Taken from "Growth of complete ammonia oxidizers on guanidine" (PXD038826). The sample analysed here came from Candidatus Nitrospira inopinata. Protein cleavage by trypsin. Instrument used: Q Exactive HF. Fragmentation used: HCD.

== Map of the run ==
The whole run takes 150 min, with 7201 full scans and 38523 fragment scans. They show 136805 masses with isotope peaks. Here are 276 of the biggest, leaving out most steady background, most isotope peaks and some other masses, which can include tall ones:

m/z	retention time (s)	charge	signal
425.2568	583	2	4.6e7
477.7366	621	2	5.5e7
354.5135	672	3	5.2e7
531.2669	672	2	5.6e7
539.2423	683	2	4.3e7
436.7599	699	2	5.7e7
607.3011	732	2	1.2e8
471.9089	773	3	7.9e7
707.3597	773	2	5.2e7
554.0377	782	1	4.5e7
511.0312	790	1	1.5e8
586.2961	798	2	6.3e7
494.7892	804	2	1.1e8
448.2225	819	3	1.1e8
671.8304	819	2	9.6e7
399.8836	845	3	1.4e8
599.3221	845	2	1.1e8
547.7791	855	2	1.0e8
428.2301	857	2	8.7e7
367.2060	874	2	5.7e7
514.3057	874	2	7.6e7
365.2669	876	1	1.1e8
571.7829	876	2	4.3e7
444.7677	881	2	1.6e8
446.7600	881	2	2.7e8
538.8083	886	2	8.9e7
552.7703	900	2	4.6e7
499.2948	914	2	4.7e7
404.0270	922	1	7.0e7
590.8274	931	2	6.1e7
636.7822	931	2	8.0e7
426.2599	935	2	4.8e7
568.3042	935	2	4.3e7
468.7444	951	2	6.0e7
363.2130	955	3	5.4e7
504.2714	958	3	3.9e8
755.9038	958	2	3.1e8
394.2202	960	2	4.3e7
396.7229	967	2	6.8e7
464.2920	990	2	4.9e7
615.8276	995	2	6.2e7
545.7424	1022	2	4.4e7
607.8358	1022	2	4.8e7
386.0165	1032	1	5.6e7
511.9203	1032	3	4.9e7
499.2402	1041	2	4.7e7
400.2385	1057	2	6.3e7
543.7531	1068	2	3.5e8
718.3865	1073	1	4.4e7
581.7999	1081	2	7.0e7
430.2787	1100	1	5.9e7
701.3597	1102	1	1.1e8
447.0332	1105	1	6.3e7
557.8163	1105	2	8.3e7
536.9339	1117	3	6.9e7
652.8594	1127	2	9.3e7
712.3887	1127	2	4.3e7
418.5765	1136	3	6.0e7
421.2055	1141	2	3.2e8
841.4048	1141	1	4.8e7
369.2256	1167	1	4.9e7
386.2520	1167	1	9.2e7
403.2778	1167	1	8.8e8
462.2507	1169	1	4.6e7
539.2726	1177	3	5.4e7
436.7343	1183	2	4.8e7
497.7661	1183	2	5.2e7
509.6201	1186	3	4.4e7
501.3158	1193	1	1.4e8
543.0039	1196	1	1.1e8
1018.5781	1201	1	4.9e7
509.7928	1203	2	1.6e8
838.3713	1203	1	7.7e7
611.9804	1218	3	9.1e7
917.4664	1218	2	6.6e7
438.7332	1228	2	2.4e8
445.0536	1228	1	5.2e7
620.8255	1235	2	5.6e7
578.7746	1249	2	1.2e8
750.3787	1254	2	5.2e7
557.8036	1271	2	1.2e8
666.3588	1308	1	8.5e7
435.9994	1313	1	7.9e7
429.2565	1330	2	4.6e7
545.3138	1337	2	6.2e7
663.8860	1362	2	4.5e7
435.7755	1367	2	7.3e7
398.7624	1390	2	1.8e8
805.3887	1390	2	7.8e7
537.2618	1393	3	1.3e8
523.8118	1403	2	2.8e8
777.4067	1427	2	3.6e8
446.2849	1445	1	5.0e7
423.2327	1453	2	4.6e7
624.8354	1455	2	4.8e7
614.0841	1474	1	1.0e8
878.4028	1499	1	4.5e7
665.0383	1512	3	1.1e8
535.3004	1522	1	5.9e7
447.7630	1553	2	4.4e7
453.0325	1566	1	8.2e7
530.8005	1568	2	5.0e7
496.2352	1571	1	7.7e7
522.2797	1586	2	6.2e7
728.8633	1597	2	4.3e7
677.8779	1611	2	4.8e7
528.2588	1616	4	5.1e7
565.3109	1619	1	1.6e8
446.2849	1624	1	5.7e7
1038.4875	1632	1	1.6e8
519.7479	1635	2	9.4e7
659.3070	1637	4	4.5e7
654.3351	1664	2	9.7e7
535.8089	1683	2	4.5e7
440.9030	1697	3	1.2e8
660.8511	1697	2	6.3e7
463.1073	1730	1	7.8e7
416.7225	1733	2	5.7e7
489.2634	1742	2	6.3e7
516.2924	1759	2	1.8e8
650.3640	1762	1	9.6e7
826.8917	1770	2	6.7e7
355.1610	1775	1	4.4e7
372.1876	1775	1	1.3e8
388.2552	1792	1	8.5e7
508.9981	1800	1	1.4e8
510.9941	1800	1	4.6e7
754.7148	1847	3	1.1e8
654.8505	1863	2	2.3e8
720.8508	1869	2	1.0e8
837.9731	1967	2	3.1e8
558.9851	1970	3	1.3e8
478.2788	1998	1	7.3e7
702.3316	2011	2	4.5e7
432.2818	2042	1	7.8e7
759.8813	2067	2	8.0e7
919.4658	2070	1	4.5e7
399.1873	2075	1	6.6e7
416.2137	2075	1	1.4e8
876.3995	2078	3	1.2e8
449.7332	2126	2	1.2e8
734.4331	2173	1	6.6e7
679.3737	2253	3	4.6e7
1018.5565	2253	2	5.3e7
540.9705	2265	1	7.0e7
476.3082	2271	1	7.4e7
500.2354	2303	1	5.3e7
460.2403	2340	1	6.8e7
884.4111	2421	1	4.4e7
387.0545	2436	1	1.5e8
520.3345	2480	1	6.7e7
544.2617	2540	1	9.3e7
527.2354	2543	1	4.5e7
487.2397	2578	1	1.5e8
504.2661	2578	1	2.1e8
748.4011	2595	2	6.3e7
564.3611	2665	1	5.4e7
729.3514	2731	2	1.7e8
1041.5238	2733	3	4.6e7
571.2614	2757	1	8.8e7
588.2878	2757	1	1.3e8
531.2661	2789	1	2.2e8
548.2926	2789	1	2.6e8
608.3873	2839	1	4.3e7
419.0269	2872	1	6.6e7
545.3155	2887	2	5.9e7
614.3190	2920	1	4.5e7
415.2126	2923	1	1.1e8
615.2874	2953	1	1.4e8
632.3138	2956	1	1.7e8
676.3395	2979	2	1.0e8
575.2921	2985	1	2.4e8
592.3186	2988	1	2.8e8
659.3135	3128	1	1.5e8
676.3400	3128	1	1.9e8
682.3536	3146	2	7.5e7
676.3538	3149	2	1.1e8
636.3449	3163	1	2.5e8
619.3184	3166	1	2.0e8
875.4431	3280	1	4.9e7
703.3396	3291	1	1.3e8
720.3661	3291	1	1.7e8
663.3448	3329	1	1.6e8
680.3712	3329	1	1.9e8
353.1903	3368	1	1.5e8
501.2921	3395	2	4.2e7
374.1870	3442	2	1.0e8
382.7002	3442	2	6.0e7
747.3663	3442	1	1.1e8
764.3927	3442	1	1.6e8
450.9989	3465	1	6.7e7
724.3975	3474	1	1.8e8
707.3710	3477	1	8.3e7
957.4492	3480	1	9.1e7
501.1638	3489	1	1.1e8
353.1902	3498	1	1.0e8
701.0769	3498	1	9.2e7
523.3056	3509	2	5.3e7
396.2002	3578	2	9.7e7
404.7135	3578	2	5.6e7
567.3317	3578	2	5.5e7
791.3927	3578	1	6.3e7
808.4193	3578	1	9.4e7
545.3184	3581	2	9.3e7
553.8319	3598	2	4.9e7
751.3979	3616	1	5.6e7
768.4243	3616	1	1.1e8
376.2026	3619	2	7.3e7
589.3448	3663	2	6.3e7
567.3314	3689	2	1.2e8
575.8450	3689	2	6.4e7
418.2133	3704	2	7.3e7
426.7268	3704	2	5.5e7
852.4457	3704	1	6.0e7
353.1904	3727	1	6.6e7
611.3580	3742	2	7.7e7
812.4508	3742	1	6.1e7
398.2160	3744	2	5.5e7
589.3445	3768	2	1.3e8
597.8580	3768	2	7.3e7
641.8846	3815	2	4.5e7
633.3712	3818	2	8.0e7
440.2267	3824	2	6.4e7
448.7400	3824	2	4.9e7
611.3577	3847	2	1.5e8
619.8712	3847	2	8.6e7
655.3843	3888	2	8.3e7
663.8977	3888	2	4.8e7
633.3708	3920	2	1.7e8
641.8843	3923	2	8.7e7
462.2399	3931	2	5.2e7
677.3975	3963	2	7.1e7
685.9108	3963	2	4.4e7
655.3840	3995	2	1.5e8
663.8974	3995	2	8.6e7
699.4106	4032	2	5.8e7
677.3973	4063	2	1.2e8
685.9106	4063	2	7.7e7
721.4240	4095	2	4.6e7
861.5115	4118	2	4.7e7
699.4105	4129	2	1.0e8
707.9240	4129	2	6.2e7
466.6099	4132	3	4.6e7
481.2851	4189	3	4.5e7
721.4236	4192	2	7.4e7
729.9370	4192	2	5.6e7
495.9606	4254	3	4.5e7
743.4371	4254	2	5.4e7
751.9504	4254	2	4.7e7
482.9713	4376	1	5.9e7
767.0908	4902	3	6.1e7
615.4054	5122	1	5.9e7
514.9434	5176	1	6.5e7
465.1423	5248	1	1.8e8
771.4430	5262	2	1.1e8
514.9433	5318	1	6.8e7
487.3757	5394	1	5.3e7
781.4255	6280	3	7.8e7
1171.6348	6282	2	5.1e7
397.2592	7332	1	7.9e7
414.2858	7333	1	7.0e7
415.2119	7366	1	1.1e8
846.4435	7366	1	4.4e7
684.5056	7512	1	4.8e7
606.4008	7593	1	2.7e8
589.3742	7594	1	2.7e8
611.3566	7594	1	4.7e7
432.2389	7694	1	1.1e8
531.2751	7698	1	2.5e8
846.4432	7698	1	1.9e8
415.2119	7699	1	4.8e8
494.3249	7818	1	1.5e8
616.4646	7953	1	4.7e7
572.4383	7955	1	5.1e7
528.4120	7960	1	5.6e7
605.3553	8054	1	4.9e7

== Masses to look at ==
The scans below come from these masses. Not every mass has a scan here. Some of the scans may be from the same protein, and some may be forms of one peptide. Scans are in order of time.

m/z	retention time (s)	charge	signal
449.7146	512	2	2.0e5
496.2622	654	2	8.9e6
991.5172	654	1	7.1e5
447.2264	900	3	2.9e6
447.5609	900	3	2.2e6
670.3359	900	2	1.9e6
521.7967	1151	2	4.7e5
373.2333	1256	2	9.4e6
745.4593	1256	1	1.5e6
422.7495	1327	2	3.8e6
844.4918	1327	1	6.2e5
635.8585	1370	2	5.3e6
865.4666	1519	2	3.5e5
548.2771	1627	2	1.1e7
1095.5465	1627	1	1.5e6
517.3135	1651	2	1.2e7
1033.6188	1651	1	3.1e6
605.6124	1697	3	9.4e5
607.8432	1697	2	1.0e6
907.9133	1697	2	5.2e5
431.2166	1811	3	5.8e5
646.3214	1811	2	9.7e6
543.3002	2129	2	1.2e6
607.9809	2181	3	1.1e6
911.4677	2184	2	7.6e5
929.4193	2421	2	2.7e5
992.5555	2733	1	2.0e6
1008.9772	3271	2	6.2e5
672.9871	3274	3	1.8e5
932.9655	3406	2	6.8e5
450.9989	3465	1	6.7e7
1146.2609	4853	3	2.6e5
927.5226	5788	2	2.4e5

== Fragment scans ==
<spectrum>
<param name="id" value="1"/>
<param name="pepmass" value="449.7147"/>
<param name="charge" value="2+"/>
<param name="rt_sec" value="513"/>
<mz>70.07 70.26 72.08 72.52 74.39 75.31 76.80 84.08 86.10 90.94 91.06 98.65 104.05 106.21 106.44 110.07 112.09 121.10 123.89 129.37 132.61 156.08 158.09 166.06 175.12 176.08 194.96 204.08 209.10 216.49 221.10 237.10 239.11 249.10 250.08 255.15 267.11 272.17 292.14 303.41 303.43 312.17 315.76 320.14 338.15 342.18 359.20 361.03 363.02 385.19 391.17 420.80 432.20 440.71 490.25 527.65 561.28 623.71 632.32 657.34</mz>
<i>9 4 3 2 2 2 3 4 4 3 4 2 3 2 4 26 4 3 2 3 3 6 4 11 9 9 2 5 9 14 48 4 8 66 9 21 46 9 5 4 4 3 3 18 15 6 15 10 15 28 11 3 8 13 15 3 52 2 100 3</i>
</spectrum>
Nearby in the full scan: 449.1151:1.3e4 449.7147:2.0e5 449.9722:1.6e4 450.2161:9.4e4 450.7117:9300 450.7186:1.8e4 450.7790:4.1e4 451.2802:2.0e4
Proposed sequence: EHAAMSPR - firm, 99%
Protein: Aconitate hydratase A (acnA, A0A0S4KU51, Candidatus Nitrospira)
Annotation:
m/z 70.07: Imm-P
m/z 104.05: Imm-M
m/z 110.07: Imm-H
m/z 112.09: Imm-R-NH3
m/z 158.09: y1-NH3
m/z 175.12: y1
m/z 209.10: internal-HA
m/z 239.11: a2
m/z 249.10: b2-H2O
m/z 255.15: y2-NH3
m/z 267.11: b2
m/z 272.17: y2
m/z 320.14: b3-H2O
m/z 338.15: b3
m/z 342.18: y3-NH3
m/z 359.20: y3
m/z 385.19: y7 2+
m/z 391.17: b4-H2O
m/z 440.71: prec-H2O 2+
m/z 490.25: y4
m/z 561.28: y5
m/z 632.32: y6

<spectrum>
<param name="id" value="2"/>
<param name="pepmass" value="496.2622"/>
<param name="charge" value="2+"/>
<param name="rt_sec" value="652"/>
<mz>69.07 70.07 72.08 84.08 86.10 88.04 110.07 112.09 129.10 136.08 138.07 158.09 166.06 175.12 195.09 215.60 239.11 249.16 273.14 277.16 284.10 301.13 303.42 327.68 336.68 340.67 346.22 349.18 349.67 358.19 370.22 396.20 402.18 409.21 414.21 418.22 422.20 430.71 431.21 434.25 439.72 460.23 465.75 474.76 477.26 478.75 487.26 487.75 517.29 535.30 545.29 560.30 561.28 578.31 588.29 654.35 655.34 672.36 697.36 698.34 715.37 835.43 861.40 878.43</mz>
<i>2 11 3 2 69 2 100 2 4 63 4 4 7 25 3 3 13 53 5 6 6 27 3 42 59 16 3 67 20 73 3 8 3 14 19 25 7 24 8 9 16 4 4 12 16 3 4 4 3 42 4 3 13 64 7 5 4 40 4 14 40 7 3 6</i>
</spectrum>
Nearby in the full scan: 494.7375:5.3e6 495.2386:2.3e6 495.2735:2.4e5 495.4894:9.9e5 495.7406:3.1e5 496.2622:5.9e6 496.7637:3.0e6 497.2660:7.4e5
Proposed sequence: IYHTMK(+43.01)R - good, 90%
Protein: Aconitate hydratase A (acnA, A0A0S4KU51, Candidatus Nitrospira)
Annotation:
m/z 86.10: Imm-L/I
m/z 110.07: Imm-H
m/z 112.09: Imm-R-NH3
m/z 136.08: Imm-Y
m/z 158.09: y1-NH3
m/z 175.12: y1
m/z 239.11: internal-HT
m/z 249.16: a2
m/z 273.14: internal-YH-CO
m/z 277.16: b2
m/z 301.13: internal-YH
m/z 346.22: y2
m/z 349.18: y5-H2O 2+
m/z 349.67: y5-NH3 2+
m/z 358.19: y5 2+
m/z 396.20: b3-H2O
m/z 402.18: internal-YHT
m/z 414.21: b3
m/z 430.71: y6-H2O 2+
m/z 431.21: y6-NH3 2+
m/z 439.72: y6 2+
m/z 460.23: y3-NH3
m/z 477.26: y3
m/z 487.26: prec-H2O 2+
m/z 487.75: prec-NH3 2+
m/z 560.30: y4-H2O
m/z 561.28: y4-NH3
m/z 578.31: y4
m/z 697.36: y5-H2O
m/z 698.34: y5-NH3
m/z 715.37: y5
m/z 861.40: y6-NH3
m/z 878.43: y6

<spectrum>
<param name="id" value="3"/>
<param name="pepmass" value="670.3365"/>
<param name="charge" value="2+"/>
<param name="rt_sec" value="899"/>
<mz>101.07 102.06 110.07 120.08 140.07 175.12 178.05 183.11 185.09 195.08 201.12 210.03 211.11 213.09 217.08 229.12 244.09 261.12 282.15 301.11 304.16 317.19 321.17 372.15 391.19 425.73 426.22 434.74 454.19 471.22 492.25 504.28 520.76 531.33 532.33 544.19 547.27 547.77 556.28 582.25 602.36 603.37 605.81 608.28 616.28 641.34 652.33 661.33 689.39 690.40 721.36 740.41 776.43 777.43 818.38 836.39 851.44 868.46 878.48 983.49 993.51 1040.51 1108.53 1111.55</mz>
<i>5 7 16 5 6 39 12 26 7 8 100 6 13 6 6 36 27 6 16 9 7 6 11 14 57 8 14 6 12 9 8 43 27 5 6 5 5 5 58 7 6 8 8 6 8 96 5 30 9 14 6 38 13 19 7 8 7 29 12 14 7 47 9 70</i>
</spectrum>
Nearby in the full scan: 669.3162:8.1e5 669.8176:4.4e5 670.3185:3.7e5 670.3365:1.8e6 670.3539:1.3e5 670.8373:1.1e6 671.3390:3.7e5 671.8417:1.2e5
Proposed sequence: EVAGDQVHISER - firm, 99%
Protein: Negative regulator of flagellin synthesis (flgM, A0A0S4KS04, Candidatus Nitrospira)
Annotation:
m/z 101.07: Imm-Q
m/z 102.06: a1
m/z 110.07: Imm-H
m/z 175.12: y1
m/z 201.12: a2
m/z 211.11: b2-H2O
m/z 217.08: internal-SE
m/z 229.12: b2
m/z 244.09: internal-DQ
m/z 282.15: b3-H2O
m/z 301.11: internal-GDQ
m/z 304.16: y2
m/z 372.15: internal-AGDQ
m/z 391.19: y3
m/z 425.73: y7-H2O 2+
m/z 426.22: y7-NH3 2+
m/z 434.74: y7 2+
m/z 454.19: b5-H2O
m/z 492.25: y8 2+
m/z 504.28: y4
m/z 520.76: y9 2+
m/z 547.27: y10-H2O 2+
m/z 547.77: y10-NH3 2+
m/z 556.28: y10 2+
m/z 582.25: b6-H2O
m/z 605.81: y11 2+
m/z 641.34: y5
m/z 661.33: prec-H2O 2+
m/z 740.41: y6
m/z 818.38: b8-H2O
m/z 836.39: b8
m/z 851.44: y7-NH3
m/z 868.46: y7
m/z 983.49: y8
m/z 1040.51: y9
m/z 1111.55: y10

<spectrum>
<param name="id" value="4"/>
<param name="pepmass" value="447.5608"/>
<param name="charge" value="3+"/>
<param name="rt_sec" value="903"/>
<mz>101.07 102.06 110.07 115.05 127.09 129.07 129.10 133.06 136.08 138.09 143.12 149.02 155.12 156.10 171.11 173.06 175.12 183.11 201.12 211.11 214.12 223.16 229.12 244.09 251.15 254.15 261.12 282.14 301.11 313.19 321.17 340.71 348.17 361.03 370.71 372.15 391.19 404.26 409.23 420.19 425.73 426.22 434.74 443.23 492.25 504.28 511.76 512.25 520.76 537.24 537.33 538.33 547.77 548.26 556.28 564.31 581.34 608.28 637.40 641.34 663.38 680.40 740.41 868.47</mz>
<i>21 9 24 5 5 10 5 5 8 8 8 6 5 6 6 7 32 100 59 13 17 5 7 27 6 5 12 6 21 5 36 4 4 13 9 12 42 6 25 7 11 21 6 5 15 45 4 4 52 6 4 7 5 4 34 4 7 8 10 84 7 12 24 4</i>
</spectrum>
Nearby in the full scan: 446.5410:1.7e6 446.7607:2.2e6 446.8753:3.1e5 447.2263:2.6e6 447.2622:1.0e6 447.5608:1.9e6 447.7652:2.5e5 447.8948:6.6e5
Proposed sequence: EVAGDQVHISER as its M+1 isotope - firm, 99%
Protein: Negative regulator of flagellin synthesis (flgM, A0A0S4KS04, Candidatus Nitrospira)
Annotation:
m/z 101.07: Imm-Q
m/z 102.06: a1
m/z 110.07: Imm-H
m/z 129.07: internal-AG
m/z 143.12: internal-VA-CO
m/z 171.11: internal-VA
m/z 173.06: internal-GD
m/z 175.12: y1
m/z 201.12: a2
m/z 211.11: b2-H2O
m/z 223.16: internal-HI-CO
m/z 229.12: b2
m/z 244.09: internal-DQ
m/z 251.15: internal-HI
m/z 282.14: b3-H2O
m/z 301.11: internal-GDQ
m/z 321.17: y5 2+
m/z 370.71: y6 2+
m/z 372.15: internal-AGDQ
m/z 391.19: y3
m/z 425.73: y7-H2O 2+
m/z 426.22: y7-NH3 2+
m/z 434.74: y7 2+
m/z 492.25: y8 2+
m/z 504.28: y4
m/z 511.76: y9-H2O 2+
m/z 512.25: y9-NH3 2+
m/z 520.76: y9 2+
m/z 547.77: y10-NH3 2+
m/z 556.28: y10 2+
m/z 641.34: y5
m/z 740.41: y6
m/z 868.47: y7

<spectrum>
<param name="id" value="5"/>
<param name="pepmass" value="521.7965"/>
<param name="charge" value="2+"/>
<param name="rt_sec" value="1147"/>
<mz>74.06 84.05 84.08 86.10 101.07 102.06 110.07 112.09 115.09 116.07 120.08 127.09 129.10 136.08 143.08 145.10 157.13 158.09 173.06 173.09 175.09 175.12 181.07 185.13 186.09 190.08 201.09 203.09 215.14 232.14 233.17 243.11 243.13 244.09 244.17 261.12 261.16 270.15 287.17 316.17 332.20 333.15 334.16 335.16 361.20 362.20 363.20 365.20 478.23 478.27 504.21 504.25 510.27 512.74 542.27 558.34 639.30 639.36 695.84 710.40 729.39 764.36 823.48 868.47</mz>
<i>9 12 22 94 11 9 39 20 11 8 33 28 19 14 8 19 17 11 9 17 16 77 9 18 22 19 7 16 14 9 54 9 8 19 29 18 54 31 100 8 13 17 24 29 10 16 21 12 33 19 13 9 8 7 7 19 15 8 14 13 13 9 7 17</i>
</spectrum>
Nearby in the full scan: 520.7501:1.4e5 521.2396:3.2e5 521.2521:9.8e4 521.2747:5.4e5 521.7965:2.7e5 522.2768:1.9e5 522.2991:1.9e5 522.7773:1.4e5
Proposed sequence: AMLALRPDR - good, 90%
Protein: Aconitate hydratase A (acnA, A0A0S4KU51, Candidatus Nitrospira)
Annotation:
m/z 86.10: Imm-L/I
m/z 112.09: Imm-R-NH3
m/z 158.09: y1-NH3
m/z 175.09: a2
m/z 175.12: y1
m/z 203.09: b2
m/z 316.17: b3
m/z 639.36: b6-NH3
m/z 710.40: y6-NH3
m/z 823.48: y7-NH3
m/z 868.47: b8

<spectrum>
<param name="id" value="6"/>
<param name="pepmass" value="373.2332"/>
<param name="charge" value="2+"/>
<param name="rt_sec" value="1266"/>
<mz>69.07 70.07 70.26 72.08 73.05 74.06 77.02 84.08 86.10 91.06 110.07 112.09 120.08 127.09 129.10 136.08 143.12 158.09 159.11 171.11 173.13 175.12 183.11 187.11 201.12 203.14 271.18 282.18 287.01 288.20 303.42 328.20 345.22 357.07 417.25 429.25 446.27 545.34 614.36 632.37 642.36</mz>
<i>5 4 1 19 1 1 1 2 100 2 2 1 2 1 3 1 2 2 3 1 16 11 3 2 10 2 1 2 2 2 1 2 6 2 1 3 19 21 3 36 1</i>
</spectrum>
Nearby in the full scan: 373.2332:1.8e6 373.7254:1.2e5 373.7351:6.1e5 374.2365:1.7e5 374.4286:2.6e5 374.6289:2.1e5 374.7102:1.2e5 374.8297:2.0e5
Proposed sequence: ISVTGLR - good, 95%
Protein: Aconitate hydratase A (acnA, A0A0S4KU51, Candidatus Nitrospira)
Annotation:
m/z 72.08: Imm-V
m/z 74.06: Imm-T
m/z 86.10: Imm-L/I
m/z 112.09: Imm-R-NH3
m/z 143.12: internal-GL-CO
m/z 158.09: y1-NH3
m/z 159.11: internal-SV-CO
m/z 171.11: internal-GL
m/z 173.13: a2
m/z 175.12: y1
m/z 183.11: b2-H2O
m/z 187.11: internal-SV
m/z 201.12: b2
m/z 271.18: y2-NH3
m/z 282.18: b3-H2O
m/z 288.20: y2
m/z 328.20: y3-NH3
m/z 345.22: y3
m/z 429.25: y4-NH3
m/z 446.27: y4
m/z 545.34: y5
m/z 614.36: y6-H2O
m/z 632.37: y6

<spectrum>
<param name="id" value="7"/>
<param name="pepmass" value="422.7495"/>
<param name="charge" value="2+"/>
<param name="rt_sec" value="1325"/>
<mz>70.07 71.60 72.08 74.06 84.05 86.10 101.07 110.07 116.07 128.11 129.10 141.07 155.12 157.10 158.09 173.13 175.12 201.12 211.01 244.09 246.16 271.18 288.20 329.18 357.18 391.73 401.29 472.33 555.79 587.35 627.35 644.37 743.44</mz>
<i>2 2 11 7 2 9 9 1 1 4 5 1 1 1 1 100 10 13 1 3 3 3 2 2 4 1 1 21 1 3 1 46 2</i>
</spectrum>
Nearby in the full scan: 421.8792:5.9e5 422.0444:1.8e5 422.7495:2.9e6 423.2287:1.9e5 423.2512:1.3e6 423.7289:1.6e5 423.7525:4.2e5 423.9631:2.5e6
Proposed sequence: TVGDALIR - firm, 99%
Protein: Negative regulator of flagellin synthesis (flgM, A0A0S4KS04, Candidatus Nitrospira)
Annotation:
m/z 72.08: Imm-V
m/z 74.06: a1
m/z 86.10: Imm-L/I
m/z 129.10: internal-VG-CO
m/z 157.10: internal-VG
m/z 158.09: y1-NH3
m/z 173.13: a2
m/z 175.12: y1
m/z 201.12: b2
m/z 244.09: internal-GDA
m/z 271.18: y2-NH3
m/z 288.20: y2
m/z 357.18: internal-GDAL
m/z 401.29: y3
m/z 472.33: y4
m/z 587.35: y5
m/z 627.35: y6-NH3
m/z 644.37: y6
m/z 743.44: y7

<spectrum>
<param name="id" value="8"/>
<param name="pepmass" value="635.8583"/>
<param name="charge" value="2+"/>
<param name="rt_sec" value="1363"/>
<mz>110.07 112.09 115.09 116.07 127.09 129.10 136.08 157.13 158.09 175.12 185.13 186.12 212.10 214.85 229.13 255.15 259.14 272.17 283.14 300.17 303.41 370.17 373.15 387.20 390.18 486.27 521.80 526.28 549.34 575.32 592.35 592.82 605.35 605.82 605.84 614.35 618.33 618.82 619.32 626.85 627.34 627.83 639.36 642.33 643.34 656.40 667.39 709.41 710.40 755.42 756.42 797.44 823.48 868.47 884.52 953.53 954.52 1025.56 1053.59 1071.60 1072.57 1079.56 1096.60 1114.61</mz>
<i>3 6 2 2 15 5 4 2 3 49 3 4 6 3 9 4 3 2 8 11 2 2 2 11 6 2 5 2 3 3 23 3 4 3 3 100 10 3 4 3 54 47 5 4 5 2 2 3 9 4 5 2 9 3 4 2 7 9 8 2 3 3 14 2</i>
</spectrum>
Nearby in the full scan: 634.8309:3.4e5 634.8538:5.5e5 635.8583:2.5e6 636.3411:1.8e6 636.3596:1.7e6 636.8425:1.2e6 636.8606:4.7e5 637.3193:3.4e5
Proposed sequence: (+43.01)-GKAMLALRPDR - speculative, 25%; GK(+43.01)AMLALRPDR - speculative, 15%
The site of the modification is ambiguous.
Protein: Aconitate hydratase A (acnA, A0A0S4KU51, Candidatus Nitrospira), if the peptide is right
Annotation, assuming the first:
m/z 112.09: Imm-R-NH3
m/z 157.13: internal-LA-CO
m/z 158.09: y1-NH3
m/z 175.12: y1
m/z 185.13: internal-LA
m/z 212.10: b2-NH3
m/z 229.13: b2
m/z 272.17: a3
m/z 283.14: b3-NH3
m/z 300.17: b3
m/z 370.17: y3-NH3
m/z 387.20: y3
m/z 486.27: y8 2+
m/z 521.80: y9 2+
m/z 626.85: prec-H2O 2+
m/z 627.34: prec-NH3 2+
m/z 639.36: y5-NH3
m/z 709.41: y6-H2O
m/z 823.48: y7-NH3
m/z 884.52: b8
m/z 953.53: y8-H2O
m/z 954.52: y8-NH3
m/z 1025.56: y9-NH3
m/z 1079.56: b10-NH3
m/z 1096.60: b10

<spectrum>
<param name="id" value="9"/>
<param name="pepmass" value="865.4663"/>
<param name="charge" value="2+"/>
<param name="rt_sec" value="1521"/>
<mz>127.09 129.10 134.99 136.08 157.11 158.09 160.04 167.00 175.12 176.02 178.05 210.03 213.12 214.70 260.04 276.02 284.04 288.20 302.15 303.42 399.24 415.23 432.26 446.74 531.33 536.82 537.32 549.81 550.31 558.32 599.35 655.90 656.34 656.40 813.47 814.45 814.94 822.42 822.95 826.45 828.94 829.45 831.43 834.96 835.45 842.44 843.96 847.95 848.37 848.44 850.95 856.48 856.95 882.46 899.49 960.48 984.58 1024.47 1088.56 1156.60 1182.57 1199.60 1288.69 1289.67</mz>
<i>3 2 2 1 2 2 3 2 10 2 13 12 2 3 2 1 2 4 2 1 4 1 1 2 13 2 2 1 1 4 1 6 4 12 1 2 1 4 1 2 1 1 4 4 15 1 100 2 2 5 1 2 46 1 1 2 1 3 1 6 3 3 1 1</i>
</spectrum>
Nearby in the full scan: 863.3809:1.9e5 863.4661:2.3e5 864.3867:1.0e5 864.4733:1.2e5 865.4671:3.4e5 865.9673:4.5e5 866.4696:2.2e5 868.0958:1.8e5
Proposed sequence: RIESIK(+43.01)EGQDVIGSR - fair, 75%; (+43.01)-RIESIKEGQDVIGSR - speculative, 10%
The site of the modification is ambiguous.
Protein: Protein RecA (recA, A0A0S4KYC5, Candidatus Nitrospira)
Annotation, assuming the first:
m/z 157.11: y1-H2O
m/z 158.09: y1-NH3
m/z 175.12: y1
m/z 302.15: y3-NH3
m/z 399.24: b3
m/z 415.23: y4-NH3
m/z 432.26: y4
m/z 531.33: y5
m/z 599.35: b5
m/z 831.43: y8
m/z 856.95: prec-NH3 2+
m/z 882.46: b7-NH3
m/z 899.49: b7
m/z 960.48: y9
m/z 1182.57: b10-NH3
m/z 1199.60: b10

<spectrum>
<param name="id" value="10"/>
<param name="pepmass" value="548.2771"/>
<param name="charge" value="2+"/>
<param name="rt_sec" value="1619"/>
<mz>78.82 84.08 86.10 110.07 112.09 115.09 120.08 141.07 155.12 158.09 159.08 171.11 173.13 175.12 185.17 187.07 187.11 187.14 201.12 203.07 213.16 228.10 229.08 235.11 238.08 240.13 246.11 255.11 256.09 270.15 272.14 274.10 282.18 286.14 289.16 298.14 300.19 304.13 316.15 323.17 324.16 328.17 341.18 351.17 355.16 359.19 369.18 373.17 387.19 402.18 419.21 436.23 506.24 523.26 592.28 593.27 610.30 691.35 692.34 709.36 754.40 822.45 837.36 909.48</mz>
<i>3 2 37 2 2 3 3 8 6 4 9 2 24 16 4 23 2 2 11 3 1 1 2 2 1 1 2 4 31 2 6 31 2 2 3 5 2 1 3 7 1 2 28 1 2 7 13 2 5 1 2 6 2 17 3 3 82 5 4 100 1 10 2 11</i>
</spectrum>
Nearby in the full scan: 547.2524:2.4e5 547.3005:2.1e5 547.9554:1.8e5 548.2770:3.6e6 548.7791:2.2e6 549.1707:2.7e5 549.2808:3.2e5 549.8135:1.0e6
Proposed sequence: ADSIVSSFNR - firm, 99%
Protein: Aconitate hydratase A (acnA, A0A0S4KU51, Candidatus Nitrospira)
Annotation:
m/z 86.10: Imm-L/I
m/z 112.09: Imm-R-NH3
m/z 120.08: Imm-F
m/z 158.09: y1-NH3
m/z 159.08: a2
m/z 173.13: internal-SI-CO
m/z 175.12: y1
m/z 185.17: internal-IV-CO
m/z 187.07: b2
m/z 187.11: internal-VS
m/z 201.12: internal-SI
m/z 203.07: internal-DS
m/z 213.16: internal-IV
m/z 235.11: internal-SF
m/z 246.11: a3
m/z 256.09: b3-H2O
m/z 272.14: y2-NH3
m/z 274.10: b3
m/z 282.18: internal-SIV-H2O
m/z 289.16: y2
m/z 298.14: internal-DSI-H2O
m/z 300.19: internal-SIV
m/z 316.15: internal-DSI
m/z 359.19: a4
m/z 369.18: b4-H2O
m/z 387.19: b4
m/z 419.21: y3-NH3
m/z 436.23: y3
m/z 506.24: y4-NH3
m/z 523.26: y4
m/z 592.28: y5-H2O
m/z 593.27: y5-NH3
m/z 610.30: y5
m/z 691.35: y6-H2O
m/z 692.34: y6-NH3
m/z 709.36: y6
m/z 822.45: y7
m/z 909.48: y8

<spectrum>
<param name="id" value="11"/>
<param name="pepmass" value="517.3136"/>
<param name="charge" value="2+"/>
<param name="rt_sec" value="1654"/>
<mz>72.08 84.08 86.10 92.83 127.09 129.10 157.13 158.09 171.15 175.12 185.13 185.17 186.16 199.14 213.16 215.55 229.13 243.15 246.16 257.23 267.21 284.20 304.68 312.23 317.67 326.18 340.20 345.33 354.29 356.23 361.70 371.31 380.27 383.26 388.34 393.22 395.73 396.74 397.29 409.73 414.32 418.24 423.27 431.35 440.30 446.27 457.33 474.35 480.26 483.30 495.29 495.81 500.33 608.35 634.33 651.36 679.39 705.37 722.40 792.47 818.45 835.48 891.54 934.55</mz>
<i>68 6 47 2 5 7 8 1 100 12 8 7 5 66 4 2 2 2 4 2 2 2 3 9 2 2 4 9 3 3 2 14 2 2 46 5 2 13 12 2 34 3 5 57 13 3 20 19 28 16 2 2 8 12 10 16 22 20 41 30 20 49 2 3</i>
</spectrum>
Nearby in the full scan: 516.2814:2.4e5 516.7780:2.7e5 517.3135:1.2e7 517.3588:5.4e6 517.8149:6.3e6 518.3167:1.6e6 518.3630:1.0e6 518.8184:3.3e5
Proposed sequence: VVIAK(+43.01)SFAR - good, 90%
Protein: Aconitate hydratase A (acnA, A0A0S4KU51, Candidatus Nitrospira)
Annotation:
m/z 72.08: Imm-V
m/z 86.10: Imm-L/I
m/z 157.13: internal-IA-CO
m/z 158.09: y1-NH3
m/z 171.15: a2
m/z 175.12: y1
m/z 185.13: internal-IA
m/z 185.17: internal-VI-CO
m/z 199.14: b2
m/z 213.16: internal-VI
m/z 229.13: y2-NH3
m/z 243.15: internal-AK(+43.01)
m/z 246.16: y2
m/z 284.20: internal-VIA
m/z 312.23: b3
m/z 317.67: y5-NH3 2+
m/z 326.18: y5 2+
m/z 356.23: internal-IAK(+43.01)
m/z 361.70: y6 2+
m/z 383.26: b4
m/z 393.22: y3
m/z 409.73: y7-NH3 2+
m/z 418.24: y7 2+
m/z 480.26: y4
m/z 634.33: y5-NH3
m/z 651.36: y5
m/z 705.37: y6-NH3
m/z 722.40: y6
m/z 818.45: y7-NH3
m/z 835.48: y7
m/z 934.55: y8

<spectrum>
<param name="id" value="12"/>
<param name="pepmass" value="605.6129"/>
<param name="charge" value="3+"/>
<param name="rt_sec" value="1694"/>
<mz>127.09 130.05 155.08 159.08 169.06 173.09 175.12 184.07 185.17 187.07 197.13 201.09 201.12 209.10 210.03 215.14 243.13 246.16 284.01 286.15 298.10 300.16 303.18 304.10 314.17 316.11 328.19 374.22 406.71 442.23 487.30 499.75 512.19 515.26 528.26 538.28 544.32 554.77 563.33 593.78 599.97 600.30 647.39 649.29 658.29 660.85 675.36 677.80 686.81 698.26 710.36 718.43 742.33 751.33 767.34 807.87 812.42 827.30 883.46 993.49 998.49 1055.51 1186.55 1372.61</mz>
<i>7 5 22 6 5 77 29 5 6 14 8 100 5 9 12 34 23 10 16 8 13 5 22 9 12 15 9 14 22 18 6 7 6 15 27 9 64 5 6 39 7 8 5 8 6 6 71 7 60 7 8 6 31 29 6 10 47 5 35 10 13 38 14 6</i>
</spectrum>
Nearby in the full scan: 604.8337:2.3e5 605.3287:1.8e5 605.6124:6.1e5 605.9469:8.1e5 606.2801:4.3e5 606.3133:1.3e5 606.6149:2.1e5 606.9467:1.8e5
Proposed sequence: AEIEGEMGDAHMGLQAR - firm, 99%
Protein: Protein RecA (recA, A0A0S4KYC5, Candidatus Nitrospira)
Annotation:
m/z 159.08: internal-EG-CO
m/z 169.06: internal-EG-H2O
m/z 173.09: a2
m/z 175.12: y1
m/z 187.07: internal-EG
m/z 201.09: b2
m/z 209.10: internal-AH
m/z 215.14: internal-EI-CO
m/z 243.13: internal-EI
m/z 246.16: y2
m/z 298.10: internal-EGE-H2O
m/z 300.16: internal-IEG
m/z 304.10: internal-MGD
m/z 314.17: b3
m/z 316.11: internal-EGE
m/z 374.22: y3
m/z 406.71: y7 2+
m/z 442.23: y8 2+
m/z 487.30: y4
m/z 499.75: y9 2+
m/z 528.26: y10 2+
m/z 544.32: y5
m/z 593.78: y11 2+
m/z 649.29: y12-H2O 2+
m/z 658.29: y12 2+
m/z 675.36: y6
m/z 677.80: y13-H2O 2+
m/z 686.81: y13 2+
m/z 742.33: y14-H2O 2+
m/z 751.33: y14 2+
m/z 807.87: y15 2+
m/z 812.42: y7
m/z 883.46: y8
m/z 998.49: y9
m/z 1055.51: y10
m/z 1186.55: y11
m/z 1372.61: y13

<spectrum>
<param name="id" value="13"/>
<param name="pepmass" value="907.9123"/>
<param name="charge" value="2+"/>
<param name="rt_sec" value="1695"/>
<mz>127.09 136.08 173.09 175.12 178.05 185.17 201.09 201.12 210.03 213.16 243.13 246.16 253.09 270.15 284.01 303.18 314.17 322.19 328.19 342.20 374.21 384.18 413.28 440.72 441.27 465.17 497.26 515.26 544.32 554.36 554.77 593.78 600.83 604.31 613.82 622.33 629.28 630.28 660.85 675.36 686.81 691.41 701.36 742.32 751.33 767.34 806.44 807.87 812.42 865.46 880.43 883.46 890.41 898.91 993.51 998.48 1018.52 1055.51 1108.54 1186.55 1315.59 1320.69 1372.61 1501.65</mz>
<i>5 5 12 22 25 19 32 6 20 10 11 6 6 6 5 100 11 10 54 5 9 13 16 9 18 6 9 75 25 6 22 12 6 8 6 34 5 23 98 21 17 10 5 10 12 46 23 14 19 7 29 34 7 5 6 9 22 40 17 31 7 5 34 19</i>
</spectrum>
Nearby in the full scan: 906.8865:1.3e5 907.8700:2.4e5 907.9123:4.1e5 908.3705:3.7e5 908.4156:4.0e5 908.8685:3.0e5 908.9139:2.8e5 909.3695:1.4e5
Same neutral mass as scan 12, in a different charge state and at about the same time. Recurring here: scan 12's y9, y10, y11, y11 2+, y13, y13 2+, y14 2+ and y15 2+.
Proposed sequence: AEIEGEMGDAHMGLQAR - firm, 99%
Protein: Protein RecA (recA, A0A0S4KYC5, Candidatus Nitrospira)
Annotation:
m/z 173.09: a2
m/z 175.12: y1
m/z 201.09: b2
m/z 246.16: y2
m/z 314.17: b3
m/z 374.21: y3
m/z 544.32: y5
m/z 593.78: y11 2+
m/z 629.28: b6
m/z 675.36: y6
m/z 686.81: y13 2+
m/z 742.32: y14-H2O 2+
m/z 751.33: y14 2+
m/z 807.87: y15 2+
m/z 812.42: y7
m/z 883.46: y8
m/z 898.91: prec-H2O 2+
m/z 998.48: y9
m/z 1055.51: y10
m/z 1186.55: y11
m/z 1315.59: y12
m/z 1372.61: y13
m/z 1501.65: y14

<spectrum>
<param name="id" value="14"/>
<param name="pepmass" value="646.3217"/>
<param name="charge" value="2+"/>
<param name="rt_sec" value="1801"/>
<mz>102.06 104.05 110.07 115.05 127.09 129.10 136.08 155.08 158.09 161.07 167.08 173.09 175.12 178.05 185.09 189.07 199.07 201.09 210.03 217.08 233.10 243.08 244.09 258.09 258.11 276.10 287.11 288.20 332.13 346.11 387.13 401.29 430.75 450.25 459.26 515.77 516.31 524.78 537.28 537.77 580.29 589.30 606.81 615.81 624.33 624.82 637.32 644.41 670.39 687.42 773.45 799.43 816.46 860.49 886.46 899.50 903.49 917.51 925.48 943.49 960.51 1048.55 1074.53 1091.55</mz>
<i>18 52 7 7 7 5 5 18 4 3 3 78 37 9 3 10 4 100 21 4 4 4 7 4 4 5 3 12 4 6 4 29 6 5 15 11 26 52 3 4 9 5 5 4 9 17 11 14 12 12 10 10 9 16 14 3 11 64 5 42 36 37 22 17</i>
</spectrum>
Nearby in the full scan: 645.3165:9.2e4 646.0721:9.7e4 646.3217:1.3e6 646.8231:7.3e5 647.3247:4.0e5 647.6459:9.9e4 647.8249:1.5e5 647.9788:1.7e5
Proposed sequence: unassigned

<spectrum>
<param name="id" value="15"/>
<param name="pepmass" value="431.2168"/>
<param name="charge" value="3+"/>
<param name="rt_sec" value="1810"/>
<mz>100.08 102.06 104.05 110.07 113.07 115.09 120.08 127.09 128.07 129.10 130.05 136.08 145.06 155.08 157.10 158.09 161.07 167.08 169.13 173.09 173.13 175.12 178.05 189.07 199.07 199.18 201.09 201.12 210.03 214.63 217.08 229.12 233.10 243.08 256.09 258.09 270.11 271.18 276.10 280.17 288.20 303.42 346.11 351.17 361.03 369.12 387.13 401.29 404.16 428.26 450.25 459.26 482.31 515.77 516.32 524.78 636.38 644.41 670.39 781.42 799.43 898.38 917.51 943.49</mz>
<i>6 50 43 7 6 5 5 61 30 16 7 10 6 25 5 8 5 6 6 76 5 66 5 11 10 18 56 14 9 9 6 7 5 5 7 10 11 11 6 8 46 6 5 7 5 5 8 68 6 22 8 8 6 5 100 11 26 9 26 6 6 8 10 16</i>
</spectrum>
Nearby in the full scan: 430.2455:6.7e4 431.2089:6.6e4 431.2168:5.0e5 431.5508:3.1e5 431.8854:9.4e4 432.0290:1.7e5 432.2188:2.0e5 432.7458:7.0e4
Proposed sequence: no reliable match

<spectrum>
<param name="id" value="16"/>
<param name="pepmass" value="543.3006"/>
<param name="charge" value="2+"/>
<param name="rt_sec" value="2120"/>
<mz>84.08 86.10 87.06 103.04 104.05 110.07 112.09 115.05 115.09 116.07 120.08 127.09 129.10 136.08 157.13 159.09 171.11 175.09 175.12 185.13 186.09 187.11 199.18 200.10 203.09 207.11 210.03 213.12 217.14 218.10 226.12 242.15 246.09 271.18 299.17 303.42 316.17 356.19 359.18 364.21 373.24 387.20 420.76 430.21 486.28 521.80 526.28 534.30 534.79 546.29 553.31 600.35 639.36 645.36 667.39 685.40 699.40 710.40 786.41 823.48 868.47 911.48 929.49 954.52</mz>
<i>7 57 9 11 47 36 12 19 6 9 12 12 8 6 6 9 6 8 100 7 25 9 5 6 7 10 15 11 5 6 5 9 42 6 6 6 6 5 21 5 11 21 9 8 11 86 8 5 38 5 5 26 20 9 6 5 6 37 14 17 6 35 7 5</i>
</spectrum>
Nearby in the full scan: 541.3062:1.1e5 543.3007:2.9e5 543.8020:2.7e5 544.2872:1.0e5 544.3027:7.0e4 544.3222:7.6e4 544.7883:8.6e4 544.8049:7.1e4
Compared with scan 5, the neutral mass is about 43.01 Da heavier. The peaks in common include that scan's y1. Shifted by that mass: scan 5's b2 to 246.09, b3 to 359.18, b8 to 911.48.
Proposed sequence: (+43.01)-AMLALRPDR - good, 85%
Protein: Aconitate hydratase A (acnA, A0A0S4KU51, Candidatus Nitrospira)
Annotation:
m/z 86.10: Imm-L/I
m/z 87.06: a1
m/z 104.05: Imm-M
m/z 112.09: Imm-R-NH3
m/z 115.05: b1
m/z 157.13: internal-LA-CO
m/z 175.12: y1
m/z 185.13: internal-LA
m/z 218.10: a2
m/z 246.09: b2
m/z 316.17: internal-MLA
m/z 359.18: b3
m/z 364.21: y6 2+
m/z 387.20: y3
m/z 420.76: y7 2+
m/z 430.21: b4
m/z 486.28: y8 2+
m/z 526.28: y4-NH3
m/z 534.30: prec-H2O 2+
m/z 534.79: prec-NH3 2+
m/z 639.36: y5-NH3
m/z 699.40: b6
m/z 710.40: y6-NH3
m/z 823.48: y7-NH3
m/z 911.48: b8
m/z 954.52: y8-NH3

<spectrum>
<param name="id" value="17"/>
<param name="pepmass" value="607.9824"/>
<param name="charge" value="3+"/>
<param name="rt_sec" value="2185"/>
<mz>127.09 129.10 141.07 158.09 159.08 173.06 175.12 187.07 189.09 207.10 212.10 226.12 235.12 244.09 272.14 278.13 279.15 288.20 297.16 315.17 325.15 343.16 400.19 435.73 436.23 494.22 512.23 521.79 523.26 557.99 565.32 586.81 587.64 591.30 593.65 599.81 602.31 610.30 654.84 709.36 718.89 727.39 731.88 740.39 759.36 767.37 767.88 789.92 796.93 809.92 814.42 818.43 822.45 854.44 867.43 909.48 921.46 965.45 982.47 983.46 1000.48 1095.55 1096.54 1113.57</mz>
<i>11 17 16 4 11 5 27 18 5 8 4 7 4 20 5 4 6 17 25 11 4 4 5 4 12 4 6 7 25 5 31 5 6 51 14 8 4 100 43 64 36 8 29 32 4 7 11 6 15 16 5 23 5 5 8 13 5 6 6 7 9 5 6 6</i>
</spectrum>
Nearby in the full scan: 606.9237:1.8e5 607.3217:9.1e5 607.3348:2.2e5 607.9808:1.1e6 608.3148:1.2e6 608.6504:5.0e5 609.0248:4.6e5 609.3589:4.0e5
Against scan 10, the neutral mass is about 726.39 Da heavier. Recurring here: that scan's b2, y1, y3, y4, y5, y6, y7 and y8. Shifted by that mass: that scan's b3 to 1000.48 (b10 here), b4 to 1113.57 (b11 here).
Proposed sequence: ADGVK(+43.01)GRADSIVSSFNR - good, 90%
Protein: Aconitate hydratase A (acnA, A0A0S4KU51, Candidatus Nitrospira)
Annotation:
m/z 158.09: y1-NH3
m/z 159.08: a2
m/z 173.06: internal-DG
m/z 175.12: y1
m/z 187.07: b2
m/z 244.09: b3
m/z 272.14: y2-NH3
m/z 315.17: a4
m/z 325.15: b4-H2O
m/z 343.16: b4
m/z 400.19: internal-GRAD
m/z 436.23: y3
m/z 523.26: y4
m/z 610.30: y5
m/z 654.84: y12 2+
m/z 709.36: y6
m/z 727.39: b7
m/z 731.88: y13-NH3 2+
m/z 740.39: y13 2+
m/z 789.92: y14 2+
m/z 809.92: y15-NH3 2+
m/z 818.43: y15 2+
m/z 822.45: y7
m/z 867.43: y16-NH3 2+
m/z 909.48: y8
m/z 982.47: b10-H2O
m/z 983.46: b10-NH3
m/z 1000.48: b10
m/z 1095.55: y10
m/z 1096.54: b11-NH3
m/z 1113.57: b11

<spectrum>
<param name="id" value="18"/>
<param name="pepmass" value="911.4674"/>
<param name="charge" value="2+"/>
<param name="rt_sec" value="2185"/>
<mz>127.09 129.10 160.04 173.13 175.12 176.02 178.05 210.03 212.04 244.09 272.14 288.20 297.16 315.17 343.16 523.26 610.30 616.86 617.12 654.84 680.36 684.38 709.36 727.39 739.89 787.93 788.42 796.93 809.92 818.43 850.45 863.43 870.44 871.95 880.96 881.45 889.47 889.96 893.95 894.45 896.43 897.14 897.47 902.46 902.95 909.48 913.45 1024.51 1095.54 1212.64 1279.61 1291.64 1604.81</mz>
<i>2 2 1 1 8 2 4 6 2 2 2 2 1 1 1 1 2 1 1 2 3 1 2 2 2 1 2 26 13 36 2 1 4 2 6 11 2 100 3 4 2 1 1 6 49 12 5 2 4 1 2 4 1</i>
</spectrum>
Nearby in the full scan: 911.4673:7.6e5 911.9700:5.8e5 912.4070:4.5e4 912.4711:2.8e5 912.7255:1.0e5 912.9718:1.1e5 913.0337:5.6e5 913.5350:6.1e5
Same neutral mass as scan 17, at another charge and at about the same time. Shared peaks include scan 17's y1, y4, y5, y6, y8, y10, y12 2+ and y15 2+.
Proposed sequence: ADGVK(+43.01)GRADSIVSSFNR - good, 90%
Protein: Aconitate hydratase A (acnA, A0A0S4KU51, Candidatus Nitrospira)
Annotation:
m/z 175.12: y1
m/z 244.09: b3
m/z 272.14: y2-NH3
m/z 315.17: a4
m/z 343.16: b4
m/z 523.26: y4
m/z 610.30: y5
m/z 654.84: y12 2+
m/z 709.36: y6
m/z 727.39: b7
m/z 809.92: y15-NH3 2+
m/z 818.43: y15 2+
m/z 896.43: b9-NH3
m/z 902.46: prec-H2O 2+
m/z 902.95: prec-NH3 2+
m/z 909.48: y8
m/z 913.45: b9
m/z 1024.51: y9
m/z 1095.54: y10
m/z 1212.64: b12
m/z 1291.64: y12-NH3

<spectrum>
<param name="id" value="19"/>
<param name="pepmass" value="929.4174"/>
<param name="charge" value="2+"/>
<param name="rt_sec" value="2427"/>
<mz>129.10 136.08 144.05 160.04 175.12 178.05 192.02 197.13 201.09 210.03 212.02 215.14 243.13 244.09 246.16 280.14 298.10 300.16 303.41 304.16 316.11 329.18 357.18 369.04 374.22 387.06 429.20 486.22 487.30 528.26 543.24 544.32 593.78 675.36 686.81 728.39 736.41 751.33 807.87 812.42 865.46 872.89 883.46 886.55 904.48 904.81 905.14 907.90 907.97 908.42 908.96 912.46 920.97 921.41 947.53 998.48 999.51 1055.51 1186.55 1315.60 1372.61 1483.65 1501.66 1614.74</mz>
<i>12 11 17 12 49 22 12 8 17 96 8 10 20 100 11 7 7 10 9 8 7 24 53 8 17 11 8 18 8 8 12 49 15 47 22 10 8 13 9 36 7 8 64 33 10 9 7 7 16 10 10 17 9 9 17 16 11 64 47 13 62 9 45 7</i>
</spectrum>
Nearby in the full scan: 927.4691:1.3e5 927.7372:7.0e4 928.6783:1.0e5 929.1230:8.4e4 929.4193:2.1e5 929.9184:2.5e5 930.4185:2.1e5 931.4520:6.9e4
Against scan 12, this peptide measures about 43.00 Da heavier. The peaks in common include that scan's y10, y10 2+, y11, y11 2+, y13, y13 2+, y14 2+ and y15 2+. Moved by the same mass: scan 12's b2 to 244.09, b3 to 357.18.
Proposed sequence: (+43.01)-AEIEGEMGDAHMGLQAR - good, 90%
Protein: Protein RecA (recA, A0A0S4KYC5, Candidatus Nitrospira)
Annotation:
m/z 175.12: y1
m/z 215.14: internal-EI-CO
m/z 243.13: internal-EI
m/z 244.09: b2
m/z 246.16: y2
m/z 298.10: internal-EGE-H2O
m/z 300.16: internal-IEG
m/z 316.11: internal-EGE
m/z 329.18: a3
m/z 357.18: b3
m/z 374.22: y3
m/z 429.20: internal-EIEG
m/z 486.22: b4
m/z 487.30: y4
m/z 528.26: y10 2+
m/z 543.24: b5
m/z 544.32: y5
m/z 593.78: y11 2+
m/z 675.36: y6
m/z 686.81: y13 2+
m/z 751.33: y14 2+
m/z 807.87: y15 2+
m/z 812.42: y7
m/z 883.46: y8
m/z 998.48: y9
m/z 1055.51: y10
m/z 1186.55: y11
m/z 1315.60: y12
m/z 1372.61: y13
m/z 1483.65: y14-H2O
m/z 1501.66: y14
m/z 1614.74: y15

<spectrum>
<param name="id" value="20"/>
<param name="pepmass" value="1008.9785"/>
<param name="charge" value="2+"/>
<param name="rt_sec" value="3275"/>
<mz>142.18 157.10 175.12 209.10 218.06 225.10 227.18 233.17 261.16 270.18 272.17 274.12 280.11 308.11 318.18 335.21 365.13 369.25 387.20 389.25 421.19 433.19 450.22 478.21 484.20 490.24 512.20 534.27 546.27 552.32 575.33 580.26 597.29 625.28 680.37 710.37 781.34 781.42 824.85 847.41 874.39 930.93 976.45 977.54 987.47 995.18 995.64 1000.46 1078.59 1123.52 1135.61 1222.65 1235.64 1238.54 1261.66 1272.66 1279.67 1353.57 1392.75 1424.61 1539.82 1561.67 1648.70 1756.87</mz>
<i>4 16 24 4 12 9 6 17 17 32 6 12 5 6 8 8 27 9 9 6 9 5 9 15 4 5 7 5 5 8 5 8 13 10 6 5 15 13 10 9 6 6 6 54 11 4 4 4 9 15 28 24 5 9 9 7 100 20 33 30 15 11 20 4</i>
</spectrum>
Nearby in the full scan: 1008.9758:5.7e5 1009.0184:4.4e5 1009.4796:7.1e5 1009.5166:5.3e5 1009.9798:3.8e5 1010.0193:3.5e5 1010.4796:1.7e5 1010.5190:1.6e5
Proposed sequence: (+43.01)-ILVSHADDFETQQWER - good, 85%
Protein: Aconitate hydratase A (acnA, A0A0S4KU51, Candidatus Nitrospira)
Annotation:
m/z 157.10: b1
m/z 175.12: y1
m/z 270.18: b2
m/z 369.25: b3
m/z 490.24: y3
m/z 575.33: b5-H2O
m/z 781.34: y12 2+
m/z 824.85: y13 2+
m/z 847.41: y6
m/z 874.39: y14 2+
m/z 930.93: y15 2+
m/z 976.45: y7
m/z 1000.46: prec-NH3 2+
m/z 1123.52: y8
m/z 1238.54: y9
m/z 1353.57: y10
m/z 1424.61: y11
m/z 1561.67: y12
m/z 1648.70: y13

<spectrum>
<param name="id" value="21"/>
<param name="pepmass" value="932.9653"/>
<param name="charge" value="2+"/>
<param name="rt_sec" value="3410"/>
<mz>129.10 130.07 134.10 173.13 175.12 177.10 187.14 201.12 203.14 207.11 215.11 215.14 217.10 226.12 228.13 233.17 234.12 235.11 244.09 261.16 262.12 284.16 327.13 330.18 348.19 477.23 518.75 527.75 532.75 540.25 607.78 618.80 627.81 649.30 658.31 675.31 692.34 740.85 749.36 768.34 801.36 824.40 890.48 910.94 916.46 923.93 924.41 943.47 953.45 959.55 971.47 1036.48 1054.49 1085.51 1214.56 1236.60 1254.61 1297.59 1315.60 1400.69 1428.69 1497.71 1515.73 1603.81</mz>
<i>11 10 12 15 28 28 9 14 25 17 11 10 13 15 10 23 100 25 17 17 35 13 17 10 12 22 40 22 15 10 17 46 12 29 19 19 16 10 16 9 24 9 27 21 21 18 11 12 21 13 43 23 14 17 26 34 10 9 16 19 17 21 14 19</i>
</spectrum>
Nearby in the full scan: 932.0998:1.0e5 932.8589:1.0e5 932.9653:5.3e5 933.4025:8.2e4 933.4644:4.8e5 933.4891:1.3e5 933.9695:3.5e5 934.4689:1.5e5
Proposed sequence: NFPGRNDGINETLSFLA - firm, 99%
Protein: Aconitate hydratase A (acnA, A0A0S4KU51, Candidatus Nitrospira)
Annotation:
m/z 203.14: y2
m/z 234.12: a2
m/z 262.12: b2
m/z 330.18: internal-LSF-H2O
m/z 348.19: internal-LSF
m/z 540.25: internal-PGRND
m/z 607.78: b11 2+
m/z 649.30: b12-H2O 2+
m/z 658.31: b12 2+
m/z 749.36: b14-H2O 2+
m/z 801.36: b7
m/z 943.47: a9
m/z 971.47: b9
m/z 1085.51: b10
m/z 1214.56: b11
m/z 1297.59: b12-H2O
m/z 1315.60: b12
m/z 1400.69: a13
m/z 1428.69: b13
m/z 1497.71: b14-H2O
m/z 1515.73: b14
m/z 1603.81: y15

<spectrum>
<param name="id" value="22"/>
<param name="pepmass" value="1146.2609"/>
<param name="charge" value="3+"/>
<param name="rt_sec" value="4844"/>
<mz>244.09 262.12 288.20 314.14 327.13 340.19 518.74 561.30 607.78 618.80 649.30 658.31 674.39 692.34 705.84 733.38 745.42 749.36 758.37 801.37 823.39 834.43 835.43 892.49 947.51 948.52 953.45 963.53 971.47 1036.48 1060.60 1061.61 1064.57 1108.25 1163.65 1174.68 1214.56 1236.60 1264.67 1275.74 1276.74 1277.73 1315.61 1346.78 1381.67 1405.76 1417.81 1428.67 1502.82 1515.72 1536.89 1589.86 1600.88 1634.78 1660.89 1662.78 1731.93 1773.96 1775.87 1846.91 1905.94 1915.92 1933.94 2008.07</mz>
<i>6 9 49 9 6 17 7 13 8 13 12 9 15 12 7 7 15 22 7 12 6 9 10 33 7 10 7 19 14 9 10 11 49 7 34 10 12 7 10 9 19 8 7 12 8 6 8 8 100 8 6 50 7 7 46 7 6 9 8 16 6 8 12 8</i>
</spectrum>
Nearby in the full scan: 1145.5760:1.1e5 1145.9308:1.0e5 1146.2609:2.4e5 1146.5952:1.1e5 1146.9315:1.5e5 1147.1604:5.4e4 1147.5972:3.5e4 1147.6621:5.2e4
Proposed sequence: NFPGRNDGINETLSFLASPEIVTAFAITGDLR as its M+1 isotope - firm, 99%
Protein: Aconitate hydratase A (acnA, A0A0S4KU51, Candidatus Nitrospira)
Annotation:
m/z 244.09: internal-NE
m/z 262.12: b2
m/z 288.20: y2
m/z 314.14: internal-SPE
m/z 340.19: internal-PEI
m/z 561.30: y5
m/z 607.78: b11 2+
m/z 649.30: b12-H2O 2+
m/z 658.31: b12 2+
m/z 674.39: y6
m/z 705.84: b13-H2O 2+
m/z 745.42: y7
m/z 749.36: b14-H2O 2+
m/z 758.37: b14 2+
m/z 801.37: b7
m/z 823.39: b15-NH3 2+
m/z 892.49: y8
m/z 963.53: y9
m/z 971.47: b9
m/z 1064.57: y10
m/z 1163.65: y11
m/z 1214.56: b11
m/z 1276.74: y12
m/z 1315.61: b12
m/z 1405.76: y13
m/z 1502.82: y14
m/z 1515.72: b14
m/z 1589.86: y15
m/z 1634.78: a15
m/z 1660.89: y16
m/z 1662.78: b15
m/z 1775.87: b16
m/z 1846.91: b17
m/z 1905.94: a18
m/z 1915.92: b18-H2O
m/z 1933.94: b18
m/z 2008.07: y19

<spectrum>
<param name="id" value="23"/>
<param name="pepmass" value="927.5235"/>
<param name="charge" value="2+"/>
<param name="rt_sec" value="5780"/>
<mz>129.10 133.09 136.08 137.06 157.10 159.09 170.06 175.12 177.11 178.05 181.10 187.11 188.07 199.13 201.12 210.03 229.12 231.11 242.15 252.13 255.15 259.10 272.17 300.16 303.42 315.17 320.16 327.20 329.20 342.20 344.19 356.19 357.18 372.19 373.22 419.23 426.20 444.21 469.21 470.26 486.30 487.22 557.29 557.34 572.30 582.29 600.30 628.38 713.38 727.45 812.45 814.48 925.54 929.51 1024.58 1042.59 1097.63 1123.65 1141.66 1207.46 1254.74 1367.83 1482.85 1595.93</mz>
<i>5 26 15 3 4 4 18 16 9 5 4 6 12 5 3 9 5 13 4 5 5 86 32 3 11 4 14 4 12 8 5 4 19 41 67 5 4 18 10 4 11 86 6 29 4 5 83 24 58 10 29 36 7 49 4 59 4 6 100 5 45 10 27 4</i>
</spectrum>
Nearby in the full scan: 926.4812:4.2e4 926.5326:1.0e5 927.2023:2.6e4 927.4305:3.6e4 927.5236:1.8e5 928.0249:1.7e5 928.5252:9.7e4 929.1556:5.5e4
Proposed sequence: (+43.01)-SGAIDLIVIDSVAALTPR - good, 90%
Protein: Protein RecA (recA, A0A0S4KYC5, Candidatus Nitrospira)
Annotation:
m/z 170.06: b2-H2O
m/z 175.12: y1
m/z 187.11: internal-SV
m/z 188.07: b2
m/z 201.12: internal-ID-CO
m/z 229.12: internal-ID
m/z 231.11: a3
m/z 242.15: internal-GAI
m/z 255.15: y2-NH3
m/z 259.10: b3
m/z 272.17: y2
m/z 300.16: internal-AID
m/z 342.20: internal-IDL
m/z 344.19: a4
m/z 356.19: y3-NH3
m/z 357.18: internal-GAID
m/z 372.19: b4
m/z 373.22: y3
m/z 469.21: b5-H2O
m/z 486.30: y4
m/z 487.22: b5
m/z 557.34: y5
m/z 572.30: a6
m/z 582.29: b6-H2O
m/z 600.30: b6
m/z 628.38: y6
m/z 713.38: b7
m/z 727.45: y7
m/z 812.45: b8
m/z 814.48: y8
m/z 925.54: b9
m/z 929.51: y9
m/z 1024.58: y10-H2O
m/z 1042.59: y10
m/z 1123.65: y11-H2O
m/z 1141.66: y11
m/z 1254.74: y12
m/z 1367.83: y13
m/z 1482.85: y14
m/z 1595.93: y15

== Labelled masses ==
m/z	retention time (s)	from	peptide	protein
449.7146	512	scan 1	EHAAMSPR	acnA
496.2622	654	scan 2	IYHTMK(+43.01)R	acnA
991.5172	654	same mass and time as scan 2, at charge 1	IYHTMK(+43.01)R	acnA
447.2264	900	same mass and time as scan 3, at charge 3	EVAGDQVHISER	flgM
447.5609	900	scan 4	EVAGDQVHISER as its M+1 isotope	flgM
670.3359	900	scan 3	EVAGDQVHISER	flgM
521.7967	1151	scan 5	AMLALRPDR	acnA
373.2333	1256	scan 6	ISVTGLR	acnA
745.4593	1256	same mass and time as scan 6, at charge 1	ISVTGLR	acnA
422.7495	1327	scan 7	TVGDALIR	flgM
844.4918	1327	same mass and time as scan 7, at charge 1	TVGDALIR	flgM
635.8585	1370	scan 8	(+43.01)-GKAMLALRPDR (only a guess)	acnA, if the peptide is right
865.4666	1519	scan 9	RIESIK(+43.01)EGQDVIGSR (site uncertain)	recA
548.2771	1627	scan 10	ADSIVSSFNR	acnA
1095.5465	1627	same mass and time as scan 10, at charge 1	ADSIVSSFNR	acnA
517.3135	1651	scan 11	VVIAK(+43.01)SFAR	acnA
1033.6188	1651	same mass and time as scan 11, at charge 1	VVIAK(+43.01)SFAR	acnA
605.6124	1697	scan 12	AEIEGEMGDAHMGLQAR	recA
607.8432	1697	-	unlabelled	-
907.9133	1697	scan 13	AEIEGEMGDAHMGLQAR	recA
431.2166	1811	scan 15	unlabelled	-
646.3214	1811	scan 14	unlabelled	-
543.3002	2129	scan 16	(+43.01)-AMLALRPDR	acnA
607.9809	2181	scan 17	ADGVK(+43.01)GRADSIVSSFNR	acnA
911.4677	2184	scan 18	ADGVK(+43.01)GRADSIVSSFNR	acnA
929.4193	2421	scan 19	(+43.01)-AEIEGEMGDAHMGLQAR	recA
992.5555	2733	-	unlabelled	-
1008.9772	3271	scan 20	(+43.01)-ILVSHADDFETQQWER	acnA
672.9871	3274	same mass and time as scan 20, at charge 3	(+43.01)-ILVSHADDFETQQWER	acnA
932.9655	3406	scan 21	NFPGRNDGINETLSFLA	acnA
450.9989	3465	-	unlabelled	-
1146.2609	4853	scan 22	NFPGRNDGINETLSFLASPEIVTAFAITGDLR as its M+1 isotope	acnA
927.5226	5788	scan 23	(+43.01)-SGAIDLIVIDSVAALTPR	recA

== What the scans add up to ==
- Scans 1, 2, 5, 6, 10, 11, 16, 17, 18, 20, 21 and 22: 10 peptides of Aconitate hydratase A (acnA, A0A0S4KU51, Candidatus Nitrospira). These scans cover residues 34-49, 52-60, 394-400, 429-477, 644-651, 657-665 and 696-702 of its 748 residues. Scan 8 may belong here too.
- Scans 3, 4 and 7: 2 peptides of Negative regulator of flagellin synthesis (flgM, A0A0S4KS04, Candidatus Nitrospira). These scans cover residues 35-46 and 86-93 of its 101 residues.
- Scans 9, 12, 13, 19 and 23: 3 peptides of Protein RecA (recA, A0A0S4KYC5, Candidatus Nitrospira). These scans cover residues 137-171 and 229-243 of its 365 residues.